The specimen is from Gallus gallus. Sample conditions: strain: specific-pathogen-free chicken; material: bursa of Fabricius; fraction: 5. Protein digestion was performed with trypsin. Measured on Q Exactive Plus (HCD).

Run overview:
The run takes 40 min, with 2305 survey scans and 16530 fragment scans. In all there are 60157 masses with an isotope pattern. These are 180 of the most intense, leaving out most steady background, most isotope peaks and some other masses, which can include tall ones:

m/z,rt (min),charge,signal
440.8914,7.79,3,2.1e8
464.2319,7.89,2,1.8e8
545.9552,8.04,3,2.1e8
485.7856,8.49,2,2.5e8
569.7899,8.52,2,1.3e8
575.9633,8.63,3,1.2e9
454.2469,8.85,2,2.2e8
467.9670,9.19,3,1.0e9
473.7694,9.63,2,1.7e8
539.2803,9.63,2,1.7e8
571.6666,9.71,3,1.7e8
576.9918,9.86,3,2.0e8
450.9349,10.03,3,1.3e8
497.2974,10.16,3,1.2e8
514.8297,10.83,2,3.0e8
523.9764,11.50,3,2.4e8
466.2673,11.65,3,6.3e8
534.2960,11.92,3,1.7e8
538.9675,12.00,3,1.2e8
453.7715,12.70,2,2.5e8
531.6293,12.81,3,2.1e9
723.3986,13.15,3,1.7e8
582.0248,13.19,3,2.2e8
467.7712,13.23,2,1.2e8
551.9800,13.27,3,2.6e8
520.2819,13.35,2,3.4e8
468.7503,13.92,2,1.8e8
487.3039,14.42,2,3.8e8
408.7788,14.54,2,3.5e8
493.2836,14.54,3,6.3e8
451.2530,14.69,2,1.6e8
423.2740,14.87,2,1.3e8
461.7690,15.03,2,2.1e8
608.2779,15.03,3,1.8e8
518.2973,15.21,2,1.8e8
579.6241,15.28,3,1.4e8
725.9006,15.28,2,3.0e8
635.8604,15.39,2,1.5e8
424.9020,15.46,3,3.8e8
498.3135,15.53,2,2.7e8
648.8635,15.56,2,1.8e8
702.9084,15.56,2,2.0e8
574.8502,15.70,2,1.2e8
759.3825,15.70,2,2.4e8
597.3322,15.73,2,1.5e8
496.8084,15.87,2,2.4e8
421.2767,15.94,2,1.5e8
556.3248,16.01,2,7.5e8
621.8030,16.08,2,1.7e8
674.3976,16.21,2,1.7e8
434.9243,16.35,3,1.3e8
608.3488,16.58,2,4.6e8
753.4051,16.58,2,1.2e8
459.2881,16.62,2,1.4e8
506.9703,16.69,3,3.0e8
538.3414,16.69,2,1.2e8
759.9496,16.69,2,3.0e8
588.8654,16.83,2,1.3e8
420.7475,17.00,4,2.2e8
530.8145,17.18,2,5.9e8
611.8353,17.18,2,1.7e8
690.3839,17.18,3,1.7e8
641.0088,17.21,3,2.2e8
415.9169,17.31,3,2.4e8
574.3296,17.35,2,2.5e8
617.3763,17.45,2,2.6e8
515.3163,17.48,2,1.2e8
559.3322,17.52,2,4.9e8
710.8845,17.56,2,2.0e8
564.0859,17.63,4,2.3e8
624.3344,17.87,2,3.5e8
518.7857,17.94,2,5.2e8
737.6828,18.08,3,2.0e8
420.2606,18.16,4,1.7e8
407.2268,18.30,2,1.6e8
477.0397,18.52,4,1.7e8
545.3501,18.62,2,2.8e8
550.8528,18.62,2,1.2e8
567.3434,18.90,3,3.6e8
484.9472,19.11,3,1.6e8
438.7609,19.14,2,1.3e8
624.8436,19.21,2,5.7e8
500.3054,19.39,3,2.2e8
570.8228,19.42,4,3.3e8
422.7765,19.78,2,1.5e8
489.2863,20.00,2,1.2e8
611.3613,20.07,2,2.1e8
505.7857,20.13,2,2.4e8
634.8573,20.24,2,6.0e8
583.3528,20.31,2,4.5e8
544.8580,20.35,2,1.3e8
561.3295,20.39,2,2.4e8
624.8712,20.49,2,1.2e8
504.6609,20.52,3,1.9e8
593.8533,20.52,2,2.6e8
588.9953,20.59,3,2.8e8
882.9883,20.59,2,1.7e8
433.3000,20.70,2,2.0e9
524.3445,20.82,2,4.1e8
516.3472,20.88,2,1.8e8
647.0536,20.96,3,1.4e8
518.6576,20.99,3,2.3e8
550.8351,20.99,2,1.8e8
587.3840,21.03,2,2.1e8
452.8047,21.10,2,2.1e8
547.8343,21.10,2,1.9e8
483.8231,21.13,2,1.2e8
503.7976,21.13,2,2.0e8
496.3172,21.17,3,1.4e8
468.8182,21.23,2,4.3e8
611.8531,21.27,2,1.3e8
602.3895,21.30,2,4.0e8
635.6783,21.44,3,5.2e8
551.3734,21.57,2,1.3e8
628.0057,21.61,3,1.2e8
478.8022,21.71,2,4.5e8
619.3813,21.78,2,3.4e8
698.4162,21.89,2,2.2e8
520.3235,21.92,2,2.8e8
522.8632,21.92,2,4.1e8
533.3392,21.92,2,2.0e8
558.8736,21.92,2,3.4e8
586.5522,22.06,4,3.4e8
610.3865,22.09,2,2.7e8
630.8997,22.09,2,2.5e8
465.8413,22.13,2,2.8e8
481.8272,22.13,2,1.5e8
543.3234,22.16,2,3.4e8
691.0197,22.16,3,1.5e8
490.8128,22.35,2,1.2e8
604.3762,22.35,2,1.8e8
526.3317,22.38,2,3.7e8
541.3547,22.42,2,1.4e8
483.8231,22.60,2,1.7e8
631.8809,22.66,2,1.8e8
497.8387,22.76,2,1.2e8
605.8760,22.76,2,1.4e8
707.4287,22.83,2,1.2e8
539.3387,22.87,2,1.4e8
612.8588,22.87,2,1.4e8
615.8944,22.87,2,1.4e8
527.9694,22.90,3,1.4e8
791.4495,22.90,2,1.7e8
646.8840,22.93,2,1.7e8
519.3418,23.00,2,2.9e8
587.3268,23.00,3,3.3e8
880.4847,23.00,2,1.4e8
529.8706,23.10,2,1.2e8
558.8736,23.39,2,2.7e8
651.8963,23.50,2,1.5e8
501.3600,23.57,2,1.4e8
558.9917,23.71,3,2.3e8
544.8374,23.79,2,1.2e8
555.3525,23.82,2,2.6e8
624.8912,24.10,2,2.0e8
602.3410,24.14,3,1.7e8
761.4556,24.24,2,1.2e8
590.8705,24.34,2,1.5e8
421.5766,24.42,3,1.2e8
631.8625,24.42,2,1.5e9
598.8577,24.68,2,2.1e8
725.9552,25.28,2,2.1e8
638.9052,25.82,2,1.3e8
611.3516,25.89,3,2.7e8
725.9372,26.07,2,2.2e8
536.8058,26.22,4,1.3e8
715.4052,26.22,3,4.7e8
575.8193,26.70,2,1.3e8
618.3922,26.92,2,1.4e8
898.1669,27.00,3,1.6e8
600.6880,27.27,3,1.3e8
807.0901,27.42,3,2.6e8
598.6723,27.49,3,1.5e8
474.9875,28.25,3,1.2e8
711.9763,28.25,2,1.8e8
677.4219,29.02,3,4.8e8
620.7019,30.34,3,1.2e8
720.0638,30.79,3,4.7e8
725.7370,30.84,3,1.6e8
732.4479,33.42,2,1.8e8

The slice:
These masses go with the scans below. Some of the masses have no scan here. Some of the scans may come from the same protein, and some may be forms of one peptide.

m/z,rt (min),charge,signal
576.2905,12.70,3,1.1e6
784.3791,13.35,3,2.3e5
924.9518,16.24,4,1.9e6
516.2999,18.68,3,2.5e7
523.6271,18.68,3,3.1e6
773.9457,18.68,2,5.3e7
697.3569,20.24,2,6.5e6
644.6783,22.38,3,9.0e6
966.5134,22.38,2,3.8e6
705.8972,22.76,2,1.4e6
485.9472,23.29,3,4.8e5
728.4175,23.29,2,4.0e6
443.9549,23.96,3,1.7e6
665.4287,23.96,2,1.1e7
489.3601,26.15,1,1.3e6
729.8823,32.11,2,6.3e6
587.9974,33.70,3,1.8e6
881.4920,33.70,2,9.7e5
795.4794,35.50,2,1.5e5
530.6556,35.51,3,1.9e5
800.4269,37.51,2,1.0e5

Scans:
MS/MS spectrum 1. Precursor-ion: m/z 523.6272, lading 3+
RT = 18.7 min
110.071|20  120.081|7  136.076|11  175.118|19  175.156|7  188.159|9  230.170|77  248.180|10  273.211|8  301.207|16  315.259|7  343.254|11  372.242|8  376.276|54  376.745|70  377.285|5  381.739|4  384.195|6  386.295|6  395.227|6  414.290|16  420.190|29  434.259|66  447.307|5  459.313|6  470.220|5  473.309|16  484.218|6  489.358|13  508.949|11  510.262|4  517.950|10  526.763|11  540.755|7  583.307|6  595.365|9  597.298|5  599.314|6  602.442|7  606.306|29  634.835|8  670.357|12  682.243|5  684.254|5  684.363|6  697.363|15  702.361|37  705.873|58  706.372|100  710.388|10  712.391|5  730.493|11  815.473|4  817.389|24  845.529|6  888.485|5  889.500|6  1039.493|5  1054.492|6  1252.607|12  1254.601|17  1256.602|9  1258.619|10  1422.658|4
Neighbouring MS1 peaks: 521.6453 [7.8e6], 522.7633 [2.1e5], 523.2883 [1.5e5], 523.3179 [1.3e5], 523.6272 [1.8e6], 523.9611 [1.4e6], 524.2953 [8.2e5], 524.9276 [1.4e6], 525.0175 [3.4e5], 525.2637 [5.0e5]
Marked peaks: y1 +K[TMT6plex] 376.276; y2 +L 489.358; y3 +L 602.442; y4 +Q 730.493; y5++ +D[Cation:Na] 434.259; y8++ +TND 599.314; y9++ +A 634.835; b1 +[TMT6plex]-A 301.207; b2 +A 372.242; b5 +TND 702.361; a1 273.211; parent-NH3+++ 517.950; cleaved tag 230.170
Leading candidate: [TMT6plex]-AATNDDQLLK[TMT6plex] with a sodium ion in place of a proton (+21.982 Da); the site is not settled (strong)
Source protein: Talin-1 (TLN1, P54939)

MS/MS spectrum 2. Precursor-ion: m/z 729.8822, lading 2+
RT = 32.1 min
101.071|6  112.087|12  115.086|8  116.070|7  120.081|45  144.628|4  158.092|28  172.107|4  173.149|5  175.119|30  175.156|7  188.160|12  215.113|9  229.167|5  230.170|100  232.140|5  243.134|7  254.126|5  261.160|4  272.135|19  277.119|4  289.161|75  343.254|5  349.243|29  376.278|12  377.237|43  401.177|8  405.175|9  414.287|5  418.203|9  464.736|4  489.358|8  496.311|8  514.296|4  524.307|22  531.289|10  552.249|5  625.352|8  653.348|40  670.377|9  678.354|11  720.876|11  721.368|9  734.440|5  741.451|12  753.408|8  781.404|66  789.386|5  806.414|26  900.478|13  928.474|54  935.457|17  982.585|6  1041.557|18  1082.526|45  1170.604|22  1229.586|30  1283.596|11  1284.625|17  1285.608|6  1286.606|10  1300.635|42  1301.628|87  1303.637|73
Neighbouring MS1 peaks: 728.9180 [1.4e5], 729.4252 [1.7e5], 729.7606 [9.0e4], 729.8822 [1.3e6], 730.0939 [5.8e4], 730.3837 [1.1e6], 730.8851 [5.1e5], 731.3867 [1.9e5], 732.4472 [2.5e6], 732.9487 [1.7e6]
Marked peaks: y1 +R 175.119; y2 +G 232.140; y3 +G 289.161; y4 +E 418.203; y5 +L 531.289; y6 +F 678.354; y7 +Q 806.414; y8 +E 935.457; y9 +F 1082.526; b1 +[TMT6plex]-F 377.237; b2 +F 524.307; b3 +E 653.348; b4 +Q 781.404; b5 +F 928.474; b6 +L 1041.557; b7 +E 1170.604; y1-NH3 158.092; y2-NH3 215.113; y3-NH3 272.135; y4-NH3 401.177; y7-NH3 789.386; a1 349.243; a2 496.311; a3 625.352; a4 753.408; a5 900.478; parent-H2O++ 720.876; parent-NH3++ 721.368; LE internal 243.134; FL internal 261.160; FE internal 277.119; FEQ internal 405.175; immonium Q 101.071; immonium R-NH3 112.087; immonium F 120.081; cleaved tag 230.170
Leading candidate: [TMT6plex]-FFEQFLEGGR (very strong)
Source protein: ubiquitinyl hydrolase 1 (OTUB1, A0A8V0X5G9)

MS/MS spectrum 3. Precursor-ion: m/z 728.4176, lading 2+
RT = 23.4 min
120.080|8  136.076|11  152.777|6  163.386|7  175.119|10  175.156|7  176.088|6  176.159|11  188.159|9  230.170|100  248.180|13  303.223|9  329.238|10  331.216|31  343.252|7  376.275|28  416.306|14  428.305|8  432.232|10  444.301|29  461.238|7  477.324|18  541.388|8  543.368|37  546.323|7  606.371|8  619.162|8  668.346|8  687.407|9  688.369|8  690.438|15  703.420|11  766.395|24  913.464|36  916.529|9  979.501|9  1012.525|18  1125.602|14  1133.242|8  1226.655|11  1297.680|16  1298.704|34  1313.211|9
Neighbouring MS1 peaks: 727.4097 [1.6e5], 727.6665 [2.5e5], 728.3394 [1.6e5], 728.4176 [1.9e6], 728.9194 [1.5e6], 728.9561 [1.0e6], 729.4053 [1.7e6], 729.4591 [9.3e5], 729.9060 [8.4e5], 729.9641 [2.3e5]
Marked peaks: y1 +K[TMT6plex] 376.275; y2 +T 477.324; y3 +E 606.371; y4 +C[Carbamidomethyl] 766.395; y5 +F 913.464; y6 +V 1012.525; y7 +I 1125.602; b1 +[TMT6plex]-T 331.216; b2 +I 444.301; b3 +V 543.368; b4 +F 690.438; b6 +C[Carbamidomethyl]E 979.501; a1 303.223; a2 416.306; immonium F 120.080; cleaved tag 230.170
Leading candidate: [TMT6plex]-TIVFC[Carbamidomethyl]ETK[TMT6plex] (very strong)
Source protein: Nucleolar RNA helicase 2 (LOC423693, A0A8V0ZTR5)

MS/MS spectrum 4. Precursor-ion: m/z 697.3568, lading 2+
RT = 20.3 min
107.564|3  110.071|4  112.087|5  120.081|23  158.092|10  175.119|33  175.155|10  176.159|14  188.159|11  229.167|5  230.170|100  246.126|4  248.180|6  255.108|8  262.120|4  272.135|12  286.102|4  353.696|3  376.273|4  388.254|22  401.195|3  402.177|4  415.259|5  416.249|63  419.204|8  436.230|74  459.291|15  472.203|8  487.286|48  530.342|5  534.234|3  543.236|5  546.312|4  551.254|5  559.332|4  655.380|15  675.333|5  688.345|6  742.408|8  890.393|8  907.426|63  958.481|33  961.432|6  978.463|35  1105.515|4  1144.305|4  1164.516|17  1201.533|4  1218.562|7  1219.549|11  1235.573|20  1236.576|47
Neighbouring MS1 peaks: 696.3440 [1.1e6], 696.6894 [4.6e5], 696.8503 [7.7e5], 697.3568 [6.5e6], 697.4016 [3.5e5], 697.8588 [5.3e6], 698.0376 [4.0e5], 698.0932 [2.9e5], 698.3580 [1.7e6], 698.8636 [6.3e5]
Marked peaks: y1 +R 175.119; y3 +FN 436.230; y4 +D 551.254; y8 907.426; y9 +A 978.463; b1 +[TMT6plex]-W 416.249; b2 +A 487.286; b4 +PA 655.380; b5 +S 742.408; b7 +TD 958.481; y1-NH3 158.092; y2-NH3 272.135; y3-NH3 419.204; y4-NH3 534.234; y8-NH3 890.393; y9-NH3 961.432; a1 388.254; a2 459.291; parent-H2O++ 688.345; FN internal 262.120; PASTD internal 472.203; immonium R-NH3 112.087; immonium F 120.081; cleaved tag 230.170
Leading candidate: [TMT6plex]-WAPASTDFNR (very strong)
Source protein: Ubiquitin-conjugating enzyme E2 J1 (UBE2J1, A0A8V0XGC1)

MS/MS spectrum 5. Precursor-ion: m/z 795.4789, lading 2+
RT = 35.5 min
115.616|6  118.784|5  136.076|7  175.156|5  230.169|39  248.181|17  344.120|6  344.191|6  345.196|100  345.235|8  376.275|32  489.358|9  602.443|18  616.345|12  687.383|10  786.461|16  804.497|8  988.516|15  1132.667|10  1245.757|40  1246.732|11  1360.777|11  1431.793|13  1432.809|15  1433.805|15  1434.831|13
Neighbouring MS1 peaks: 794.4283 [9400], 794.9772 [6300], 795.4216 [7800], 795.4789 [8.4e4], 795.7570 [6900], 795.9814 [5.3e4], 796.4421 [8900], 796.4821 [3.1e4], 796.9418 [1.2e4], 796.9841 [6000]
Marked peaks: y1 +K[TMT6plex] 376.275; y2 +L 489.358; y3 +L 602.443; y5 +SD 804.497; y9 1132.667; y10 +L 1245.757; b1 +[TMT6plex]-N[Deamidated] 345.196; b4 +LAS 616.345; b5 +A 687.383; b6 +V 786.461; b8 +SD 988.516; cleaved tag 230.169
Leading candidate: [TMT6plex]-N[Deamidated]LASAVSDLLK[TMT6plex] (very strong)
Source protein: Talin-1 (TLN1, P54939)

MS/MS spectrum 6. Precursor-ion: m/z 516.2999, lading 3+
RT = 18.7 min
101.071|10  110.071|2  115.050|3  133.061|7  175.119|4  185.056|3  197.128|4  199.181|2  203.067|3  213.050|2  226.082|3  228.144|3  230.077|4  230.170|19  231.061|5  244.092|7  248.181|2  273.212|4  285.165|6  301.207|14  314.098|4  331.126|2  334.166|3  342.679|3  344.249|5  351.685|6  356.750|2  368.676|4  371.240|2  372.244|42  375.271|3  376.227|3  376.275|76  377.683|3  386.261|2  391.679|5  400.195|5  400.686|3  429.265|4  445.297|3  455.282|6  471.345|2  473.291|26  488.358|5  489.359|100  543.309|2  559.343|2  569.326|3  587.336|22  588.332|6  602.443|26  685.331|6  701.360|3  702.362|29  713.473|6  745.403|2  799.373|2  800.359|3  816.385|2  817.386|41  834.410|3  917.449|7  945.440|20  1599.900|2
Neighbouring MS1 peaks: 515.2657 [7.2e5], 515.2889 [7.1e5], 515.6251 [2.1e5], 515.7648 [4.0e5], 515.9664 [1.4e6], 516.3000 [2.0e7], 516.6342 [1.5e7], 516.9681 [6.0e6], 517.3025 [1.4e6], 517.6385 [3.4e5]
Compared with scan 1, the neutral mass is about 21.98 Da lighter. Shared peaks include scan 1's b1, b2, b5, y1, y2 and y3. Shifted by that mass, divided by the ion's charge: that scan's y8++ to 588.332.
Marked peaks: y1 +K[TMT6plex] 376.275; y2 +L 489.359; y3 +L 602.443; y8++ 588.332; b1 +[TMT6plex]-A 301.207; b2 +A 372.244; b3 +T 473.291; b4 +N 587.336; b5 +D 702.362; b6 +D 817.386; b7 +Q 945.440; y2-H2O 471.345; y4-NH3 713.473; b3-H2O 455.282; b4-H2O 569.326; b5-NH3 685.331; b6-H2O 799.373; b6-NH3 800.359; a1 273.212; a2 344.249; a3 445.297; a4 559.343; a7 917.449; DD-CO internal 203.067; ND internal 230.077; DD internal 231.061; DQ internal 244.092; TND internal 331.126; immonium Q 101.071; cleaved tag 230.170
Leading candidate: [TMT6plex]-AATNDDQLLK[TMT6plex] (very strong)
Source protein: Talin-1 (TLN1, P54939)

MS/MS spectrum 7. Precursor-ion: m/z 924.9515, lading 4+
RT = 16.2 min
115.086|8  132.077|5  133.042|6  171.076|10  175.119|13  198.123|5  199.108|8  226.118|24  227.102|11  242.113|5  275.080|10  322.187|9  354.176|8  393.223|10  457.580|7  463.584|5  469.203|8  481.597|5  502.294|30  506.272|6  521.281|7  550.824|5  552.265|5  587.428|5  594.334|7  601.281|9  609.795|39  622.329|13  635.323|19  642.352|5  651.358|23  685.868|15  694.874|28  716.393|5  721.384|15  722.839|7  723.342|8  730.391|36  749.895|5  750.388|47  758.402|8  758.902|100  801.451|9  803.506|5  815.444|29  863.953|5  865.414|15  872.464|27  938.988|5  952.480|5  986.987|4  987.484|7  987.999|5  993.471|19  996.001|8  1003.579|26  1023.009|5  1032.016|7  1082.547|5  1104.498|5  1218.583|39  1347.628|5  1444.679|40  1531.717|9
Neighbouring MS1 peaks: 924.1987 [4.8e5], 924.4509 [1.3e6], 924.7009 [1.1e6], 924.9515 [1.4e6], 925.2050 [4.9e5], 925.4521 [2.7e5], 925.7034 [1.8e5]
Marked peaks: y1 +R 175.119; y2 +F 322.187; y3 +A 393.223; y4 +Q 521.281; y5 +T 622.329; y7 +GA 750.388; y8 +D 865.414; y9 +Q 993.471; y11 +PQ 1218.583; y11++ 609.795; y12 +E 1347.628; y13 +P 1444.679; y13++ 722.839; y14 +S 1531.717; b1 +[TMT6plex]-K[TMT6plex] 587.428; b3 +SE 803.506; b5 +AE 1003.579; b5++ 502.294; b6++ +P 550.824; b7++ +S 594.334; b8++ +N 651.358; b9++ +S 694.874; b10++ +A 730.391; b11++ +G 758.902; b12++ +L 815.444; b13++ +N 872.464; b14++ +C[Carbamidomethyl] 952.480; b15++ +S 996.001; y10-NH3 1104.498; y10-H2O++ 552.265; y11-NH3++ 601.281; b8-H2O++ 642.352; b9-H2O++ 685.868; b10-H2O++ 721.384; b11-H2O++ 749.895; b13-NH3++ 863.953; b15-H2O++ 986.987; b15-NH3++ 987.484; b16-NH3++ 1023.009; PQ-CO internal 198.123; EP-CO internal 199.108; PQ internal 226.118; EP internal 227.102; NC[Carbamidomethyl] internal 275.080; PQQ internal 354.176; PQQD internal 469.203; immonium C(cam) 133.042; y13++ M+1 723.342
Leading candidate: [TMT6plex]-K[TMT6plex]SEAEPSNSAGLNC[Carbamidomethyl]SATSPEPQQDGATQAFR selected as M+3 (very strong)
Source protein: Ubiquitin-conjugating enzyme E2 J1 (UBE2J1, A0A8V0XGC1)

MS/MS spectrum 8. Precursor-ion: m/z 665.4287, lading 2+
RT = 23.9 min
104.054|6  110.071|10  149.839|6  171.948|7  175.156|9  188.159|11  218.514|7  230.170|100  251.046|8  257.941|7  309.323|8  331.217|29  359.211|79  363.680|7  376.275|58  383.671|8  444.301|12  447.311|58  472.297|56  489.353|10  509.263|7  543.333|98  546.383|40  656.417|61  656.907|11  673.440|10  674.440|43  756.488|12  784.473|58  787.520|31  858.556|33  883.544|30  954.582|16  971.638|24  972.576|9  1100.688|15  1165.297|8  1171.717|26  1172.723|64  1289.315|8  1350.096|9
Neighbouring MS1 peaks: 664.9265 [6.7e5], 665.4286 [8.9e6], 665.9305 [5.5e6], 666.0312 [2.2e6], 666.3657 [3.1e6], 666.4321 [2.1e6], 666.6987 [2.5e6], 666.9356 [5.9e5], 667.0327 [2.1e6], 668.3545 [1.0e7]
Marked peaks: y1 +K[TMT6plex] 376.275; y2 +A 447.311; y3 +V 546.383; y4 +Q 674.440; y5 +I 787.520; y6 +A 858.556; y7 +L 971.638; b1 +[TMT6plex]-E 359.211; b2 +L 472.297; b3 +A 543.333; b4 +I 656.417; b5 +Q 784.473; b6 +V 883.544; b7 +A 954.582; a1 331.217; a2 444.301; parent-NH3++ 656.907; cleaved tag 230.170
Leading candidate: [TMT6plex]-ELAIQVAK[TMT6plex] (very strong)
Source protein: Nucleolar RNA helicase 2 (LOC423693, A0A8V0ZTR5)

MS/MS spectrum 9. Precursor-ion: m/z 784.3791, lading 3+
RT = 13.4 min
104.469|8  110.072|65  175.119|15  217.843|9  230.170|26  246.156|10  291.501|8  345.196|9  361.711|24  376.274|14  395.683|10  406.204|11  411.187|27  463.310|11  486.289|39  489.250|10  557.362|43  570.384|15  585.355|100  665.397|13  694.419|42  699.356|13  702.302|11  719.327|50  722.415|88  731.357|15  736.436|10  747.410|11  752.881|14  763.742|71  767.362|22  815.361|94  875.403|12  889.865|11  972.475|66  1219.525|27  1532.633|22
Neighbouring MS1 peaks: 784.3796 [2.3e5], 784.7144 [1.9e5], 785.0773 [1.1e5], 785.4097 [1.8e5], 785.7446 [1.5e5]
Marked peaks: y1 +R 175.119; y4 +SGS 406.204; y7 +PSE 719.327; y10 +PGV 972.475; y12 +SC[Carbamidomethyl] 1219.525; y16++ 815.361; b4 486.289; b5 +V 585.355; b6 +H 722.415; b6++ 361.711; b14++ 767.362; y7-NH3 702.302; a5 557.362; a6 694.419; PPTD internal 411.187; immonium H 110.072; cleaved tag 230.170
Leading candidate: [TMT6plex]-AAGGVHPPTDSC[Carbamidomethyl]PGVPSESGSR (strong)
Source protein: SH3 domain-containing kinase-binding protein 1 (RCJMB04_1g20, Q5ZMQ7)

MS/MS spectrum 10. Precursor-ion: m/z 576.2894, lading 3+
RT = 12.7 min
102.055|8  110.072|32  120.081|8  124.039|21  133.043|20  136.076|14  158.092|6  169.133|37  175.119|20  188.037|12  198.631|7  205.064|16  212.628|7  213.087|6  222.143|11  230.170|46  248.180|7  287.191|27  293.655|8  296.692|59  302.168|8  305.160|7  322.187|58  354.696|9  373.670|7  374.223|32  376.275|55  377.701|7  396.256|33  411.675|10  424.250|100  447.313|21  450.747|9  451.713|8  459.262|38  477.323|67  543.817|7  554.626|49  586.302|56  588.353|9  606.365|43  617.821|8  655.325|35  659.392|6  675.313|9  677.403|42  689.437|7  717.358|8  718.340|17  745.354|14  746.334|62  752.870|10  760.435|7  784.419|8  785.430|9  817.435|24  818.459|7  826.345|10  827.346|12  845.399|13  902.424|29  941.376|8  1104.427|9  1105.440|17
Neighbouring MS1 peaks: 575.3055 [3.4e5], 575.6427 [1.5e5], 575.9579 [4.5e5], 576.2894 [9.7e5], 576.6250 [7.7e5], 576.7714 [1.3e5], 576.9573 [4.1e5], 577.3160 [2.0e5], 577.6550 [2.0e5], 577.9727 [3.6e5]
Marked peaks: y1 +K[TMT6plex] 376.275; y2 +T 477.323; y3 +E 606.365; y4 +A 677.403; b1 +[TMT6plex]-G 287.191; b2 +S 374.223; b4 +PD 586.302; b5 +C[Carbamidomethyl] 746.334; b6 +V 845.399; b7 +G 902.424; y3-H2O 588.353; y4-H2O 659.392; y5-CH4SO 760.435; a5 718.340; parent-CH4SO+++ 554.626; immonium E 102.055; immonium C(cam) 133.043; cleaved tag 230.170
Leading candidate: [TMT6plex]-GSPDC[Carbamidomethyl]VGM[Oxidation]AETK[TMT6plex] selected as M+1 (strong)
Source protein: Stromal interaction molecule 2 (STIM2, A0A8V0YEH4)

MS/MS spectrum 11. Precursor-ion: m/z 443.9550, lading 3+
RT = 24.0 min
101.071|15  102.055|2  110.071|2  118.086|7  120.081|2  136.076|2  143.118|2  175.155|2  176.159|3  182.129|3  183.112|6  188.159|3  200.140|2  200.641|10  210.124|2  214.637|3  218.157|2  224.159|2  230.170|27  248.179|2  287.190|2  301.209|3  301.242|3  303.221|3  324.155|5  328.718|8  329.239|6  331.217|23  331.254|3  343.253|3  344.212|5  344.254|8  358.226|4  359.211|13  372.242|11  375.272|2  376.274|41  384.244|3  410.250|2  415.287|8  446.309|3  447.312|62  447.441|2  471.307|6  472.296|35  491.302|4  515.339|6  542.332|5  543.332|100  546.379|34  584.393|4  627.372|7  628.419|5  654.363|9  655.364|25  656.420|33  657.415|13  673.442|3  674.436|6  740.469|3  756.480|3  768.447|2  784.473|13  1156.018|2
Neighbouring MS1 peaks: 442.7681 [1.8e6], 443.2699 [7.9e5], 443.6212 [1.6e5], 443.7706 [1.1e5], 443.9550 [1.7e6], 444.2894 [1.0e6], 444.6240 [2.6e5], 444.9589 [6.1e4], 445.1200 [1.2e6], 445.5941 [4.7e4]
Same neutral mass as scan 8, at another charge and at about the same time. Shared peaks include scan 8's b2, b3, b4, b5, y1, y2, y3 and y4.
Marked peaks: y1 +K[TMT6plex] 376.274; y2 +A 447.312; y2++ 224.159; y3 +V 546.379; y4 +Q 674.436; b1 +[TMT6plex]-E 359.211; b2 +L 472.296; b3 +A 543.332; b4 +I 656.420; b5 +Q 784.473; y4-NH3 657.415; a1 331.217; a3 515.339; a4 628.419; a5 756.480; immonium Q 101.071; immonium E 102.055; cleaved tag 230.170
Leading candidate: [TMT6plex]-ELAIQVAK[TMT6plex] (very strong)
Source protein: Nucleolar RNA helicase 2 (LOC423693, A0A8V0ZTR5)

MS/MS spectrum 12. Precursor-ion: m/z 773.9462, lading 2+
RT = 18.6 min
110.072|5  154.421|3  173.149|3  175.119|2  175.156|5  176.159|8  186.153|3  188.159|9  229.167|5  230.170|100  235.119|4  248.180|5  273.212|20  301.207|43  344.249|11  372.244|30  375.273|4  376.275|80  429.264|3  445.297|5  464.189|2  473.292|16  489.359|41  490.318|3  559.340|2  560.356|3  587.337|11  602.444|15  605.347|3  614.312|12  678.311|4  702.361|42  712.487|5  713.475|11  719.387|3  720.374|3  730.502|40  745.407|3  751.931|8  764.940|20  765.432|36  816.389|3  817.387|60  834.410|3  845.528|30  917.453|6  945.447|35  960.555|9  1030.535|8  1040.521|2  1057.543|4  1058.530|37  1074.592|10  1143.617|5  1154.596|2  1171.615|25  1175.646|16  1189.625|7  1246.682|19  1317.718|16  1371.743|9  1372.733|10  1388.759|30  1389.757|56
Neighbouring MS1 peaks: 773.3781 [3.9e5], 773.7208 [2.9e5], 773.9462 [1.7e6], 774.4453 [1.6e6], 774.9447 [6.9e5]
The same neutral mass as scan 6, at another charge and at about the same time. The peaks in common include that scan's b3, b4, b5, b6, b7, y1, y2 and y3.
Marked peaks: y1 +K[TMT6plex] 376.275; y2 +L 489.359; y3 +L 602.444; y4 +Q 730.502; y5 +D 845.528; y6 +D 960.555; y7 +N 1074.592; y8 +T 1175.646; y9 +A 1246.682; b1 +[TMT6plex]-A 301.207; b2 +A 372.244; b3 +T 473.292; b4 +N 587.337; b5 +D 702.361; b6 +D 817.387; b7 +Q 945.447; b8 +L 1058.530; b9 +L 1171.615; y4-H2O 712.487; y4-NH3 713.475; b8-H2O 1040.521; b9-NH3 1154.596; a1 273.212; a2 344.249; a3 445.297; a4 559.340; a7 917.453; a8 1030.535; a9 1143.617; parent-H2O++ 764.940; parent-NH3++ 765.432; cleaved tag 230.170
Leading candidate: [TMT6plex]-AATNDDQLLK[TMT6plex] (very strong)
Source protein: Talin-1 (TLN1, P54939)

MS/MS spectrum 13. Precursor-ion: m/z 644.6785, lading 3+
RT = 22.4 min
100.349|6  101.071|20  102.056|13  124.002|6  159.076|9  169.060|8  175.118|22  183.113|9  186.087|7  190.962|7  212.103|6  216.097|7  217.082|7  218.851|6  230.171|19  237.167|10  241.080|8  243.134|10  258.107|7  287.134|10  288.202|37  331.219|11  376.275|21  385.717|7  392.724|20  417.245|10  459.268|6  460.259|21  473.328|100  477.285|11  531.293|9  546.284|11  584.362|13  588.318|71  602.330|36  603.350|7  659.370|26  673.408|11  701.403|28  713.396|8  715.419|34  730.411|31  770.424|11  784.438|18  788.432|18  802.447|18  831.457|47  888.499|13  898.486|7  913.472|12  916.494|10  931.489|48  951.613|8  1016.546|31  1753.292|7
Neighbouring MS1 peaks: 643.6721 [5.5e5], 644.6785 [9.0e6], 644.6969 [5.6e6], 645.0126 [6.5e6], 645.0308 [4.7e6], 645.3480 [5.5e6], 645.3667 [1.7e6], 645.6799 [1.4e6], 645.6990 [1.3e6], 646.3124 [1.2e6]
Marked peaks: y1 +R 175.118; y2 +L 288.202; y3 +E 417.245; y4 +E 546.284; y5 +L 659.370; y6 +A 730.411; y7 +T 831.457; y9 +GQ 1016.546; b1 +[TMT6plex]-T 331.219; b2 +E 460.259; b3 +Q 588.318; b4 +L 701.403; b5 +S 788.432; b6 +Q 916.494; b5-H2O 770.424; b6-H2O 898.486; a4 673.408; a6 888.499; QG internal 186.087; SQ internal 216.097; LE internal 243.134; EQ internal 258.107; GQT internal 287.134; immonium Q 101.071; immonium E 102.056; cleaved tag 230.171
Leading candidate: [TMT6plex]-TEQLSQGQTALEELR (very strong)
Source protein: SH3 domain-containing kinase-binding protein 1 (RCJMB04_1g20, Q5ZMQ7)

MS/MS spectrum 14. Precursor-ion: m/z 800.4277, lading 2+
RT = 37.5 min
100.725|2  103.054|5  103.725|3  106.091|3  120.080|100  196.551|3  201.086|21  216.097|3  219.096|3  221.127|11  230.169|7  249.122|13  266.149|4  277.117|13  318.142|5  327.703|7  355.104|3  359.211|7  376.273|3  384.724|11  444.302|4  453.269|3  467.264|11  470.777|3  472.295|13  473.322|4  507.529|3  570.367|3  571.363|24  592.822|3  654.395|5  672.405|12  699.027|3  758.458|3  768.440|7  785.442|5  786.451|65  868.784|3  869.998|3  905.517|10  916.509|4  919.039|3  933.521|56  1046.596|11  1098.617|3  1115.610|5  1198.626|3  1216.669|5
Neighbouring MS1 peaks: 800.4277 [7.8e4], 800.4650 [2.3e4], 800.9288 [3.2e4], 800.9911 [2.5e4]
Marked peaks: y2 +EA 219.096; b1 +[TMT6plex]-E 359.211; b2 +I 472.295; b3 +V 571.363; b4 +T 672.405; b5 +N 786.451; b6 +F 933.521; b7 +L 1046.596; y2-H2O 201.086; b4-H2O 654.395; b5-H2O 768.440; b8-H2O 1115.610; b9-H2O 1216.669; a2 444.302; a5 758.458; TN internal 216.097; TF-CO internal 221.127; TF internal 249.122; FE internal 277.117; immonium F 120.080; cleaved tag 230.169
Leading candidate: [TMT6plex]-EIVTNFLSTFEA (very strong)
Source protein: ATP synthase subunit alpha (ATP5F1AW, A0A8V0YK12)

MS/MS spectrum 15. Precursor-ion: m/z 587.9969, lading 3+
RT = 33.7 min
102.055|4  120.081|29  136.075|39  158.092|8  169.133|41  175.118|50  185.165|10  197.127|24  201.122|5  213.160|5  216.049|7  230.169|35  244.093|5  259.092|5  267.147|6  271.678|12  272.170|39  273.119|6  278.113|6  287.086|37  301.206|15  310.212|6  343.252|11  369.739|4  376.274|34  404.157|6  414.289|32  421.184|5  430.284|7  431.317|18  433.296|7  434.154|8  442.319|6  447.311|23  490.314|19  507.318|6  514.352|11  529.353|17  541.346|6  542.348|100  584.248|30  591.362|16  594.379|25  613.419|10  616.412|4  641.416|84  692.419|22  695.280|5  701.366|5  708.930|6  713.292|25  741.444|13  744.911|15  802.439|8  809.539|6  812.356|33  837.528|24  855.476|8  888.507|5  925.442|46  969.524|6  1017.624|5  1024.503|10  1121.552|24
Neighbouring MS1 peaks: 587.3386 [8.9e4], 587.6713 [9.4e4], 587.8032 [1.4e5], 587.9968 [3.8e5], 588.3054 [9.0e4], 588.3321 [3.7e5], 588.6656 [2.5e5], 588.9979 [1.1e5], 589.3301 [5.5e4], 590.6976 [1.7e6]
Marked peaks: y1 +R 175.118; y3 +MD 421.184; y4 +Y 584.248; y5 +E 713.292; y6 +V 812.356; y7 +L 925.442; y8 +V 1024.503; y9 +P 1121.552; b1 +[TMT6plex]-A 301.206; b2 +L 414.289; b3 +Q 542.348; b4 +V 641.416; b6 +PV 837.528; y1-NH3 158.092; y2-NH3 273.119; y3-NH3 404.157; y5-H2O 695.280; a3 514.352; a4 613.419; a6 809.539; VP-CO internal 169.133; VL-CO internal 185.165; VP internal 197.127; VL internal 213.160; PVL internal 310.212; immonium E 102.055; immonium Y 136.075; cleaved tag 230.169
Leading candidate: [TMT6plex]-ALQVPVLVEYMDR (very strong)
Source protein: ubiquitinyl hydrolase 1 (OTUB1, A0A8V0X5G9)

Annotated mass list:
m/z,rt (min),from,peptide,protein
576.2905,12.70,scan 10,[TMT6plex]-GSPDC[Carbamidomethyl]VGM[Oxidation]AETK[TMT6plex] selected as M+1,STIM2
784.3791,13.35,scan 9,[TMT6plex]-AAGGVHPPTDSC[Carbamidomethyl]PGVPSESGSR,SH3 domain-containing kinase-binding protein 1 (Q5ZMQ7)
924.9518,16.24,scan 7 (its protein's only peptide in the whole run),[TMT6plex]-K[TMT6plex]SEAEPSNSAGLNC[Carbamidomethyl]SATSPEPQQDGATQAFR selected as M+3,UBE2J1 (rests on one peptide)
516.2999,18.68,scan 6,[TMT6plex]-AATNDDQLLK[TMT6plex],TLN1
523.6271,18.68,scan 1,[TMT6plex]-AATNDDQLLK[TMT6plex] with a sodium ion in place of a proton (+21.982 Da) (unlocalised),TLN1
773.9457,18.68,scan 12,[TMT6plex]-AATNDDQLLK[TMT6plex],TLN1
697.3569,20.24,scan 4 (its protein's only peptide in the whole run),[TMT6plex]-WAPASTDFNR,UBE2J1 (rests on one peptide)
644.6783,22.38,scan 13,[TMT6plex]-TEQLSQGQTALEELR,SH3 domain-containing kinase-binding protein 1 (Q5ZMQ7)
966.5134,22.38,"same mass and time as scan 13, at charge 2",[TMT6plex]-TEQLSQGQTALEELR,SH3 domain-containing kinase-binding protein 1 (Q5ZMQ7)
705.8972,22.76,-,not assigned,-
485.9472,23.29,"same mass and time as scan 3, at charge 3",[TMT6plex]-TIVFC[Carbamidomethyl]ETK[TMT6plex],Nucleolar RNA helicase 2 (A0A8V0ZTR5)
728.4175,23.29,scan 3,[TMT6plex]-TIVFC[Carbamidomethyl]ETK[TMT6plex],Nucleolar RNA helicase 2 (A0A8V0ZTR5)
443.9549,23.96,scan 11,[TMT6plex]-ELAIQVAK[TMT6plex],Nucleolar RNA helicase 2 (A0A8V0ZTR5)
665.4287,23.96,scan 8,[TMT6plex]-ELAIQVAK[TMT6plex],Nucleolar RNA helicase 2 (A0A8V0ZTR5)
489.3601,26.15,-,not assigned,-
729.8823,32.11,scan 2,[TMT6plex]-FFEQFLEGGR,OTUB1
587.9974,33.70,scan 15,[TMT6plex]-ALQVPVLVEYMDR,OTUB1
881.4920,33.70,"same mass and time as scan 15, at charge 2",[TMT6plex]-ALQVPVLVEYMDR,OTUB1
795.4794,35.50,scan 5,[TMT6plex]-N[Deamidated]LASAVSDLLK[TMT6plex],TLN1
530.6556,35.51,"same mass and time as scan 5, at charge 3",[TMT6plex]-N[Deamidated]LASAVSDLLK[TMT6plex],TLN1
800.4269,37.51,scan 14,[TMT6plex]-EIVTNFLSTFEA,ATP5F1AW

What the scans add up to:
- Scans 1, 5, 6 and 12: 2 peptides of Talin-1 (TLN1, P54939). These scans cover residues 614-624 and 756-765 of its 2541 residues.
- Scans 2 and 15: 2 peptides of ubiquitinyl hydrolase 1 (OTUB1, A0A8V0X5G9). These scans cover residues 260-269 and 297-309 of its 342 residues.
- Scans 3, 8 and 11: 2 peptides of Nucleolar RNA helicase 2 (LOC423693, A0A8V0ZTR5). These scans cover residues 206-213 and 376-383 of its 686 residues.
- Scans 4 and 7: 2 peptides of Ubiquitin-conjugating enzyme E2 J1 (UBE2J1, A0A8V0XGC1). These scans cover residues 196-226 and 270-279 of its 319 residues.
- Scans 9 and 13: 2 peptides of SH3 domain-containing kinase-binding protein 1 (RCJMB04_1g20, Q5ZMQ7). These scans cover residues 35-56 and 673-687 of its 739 residues.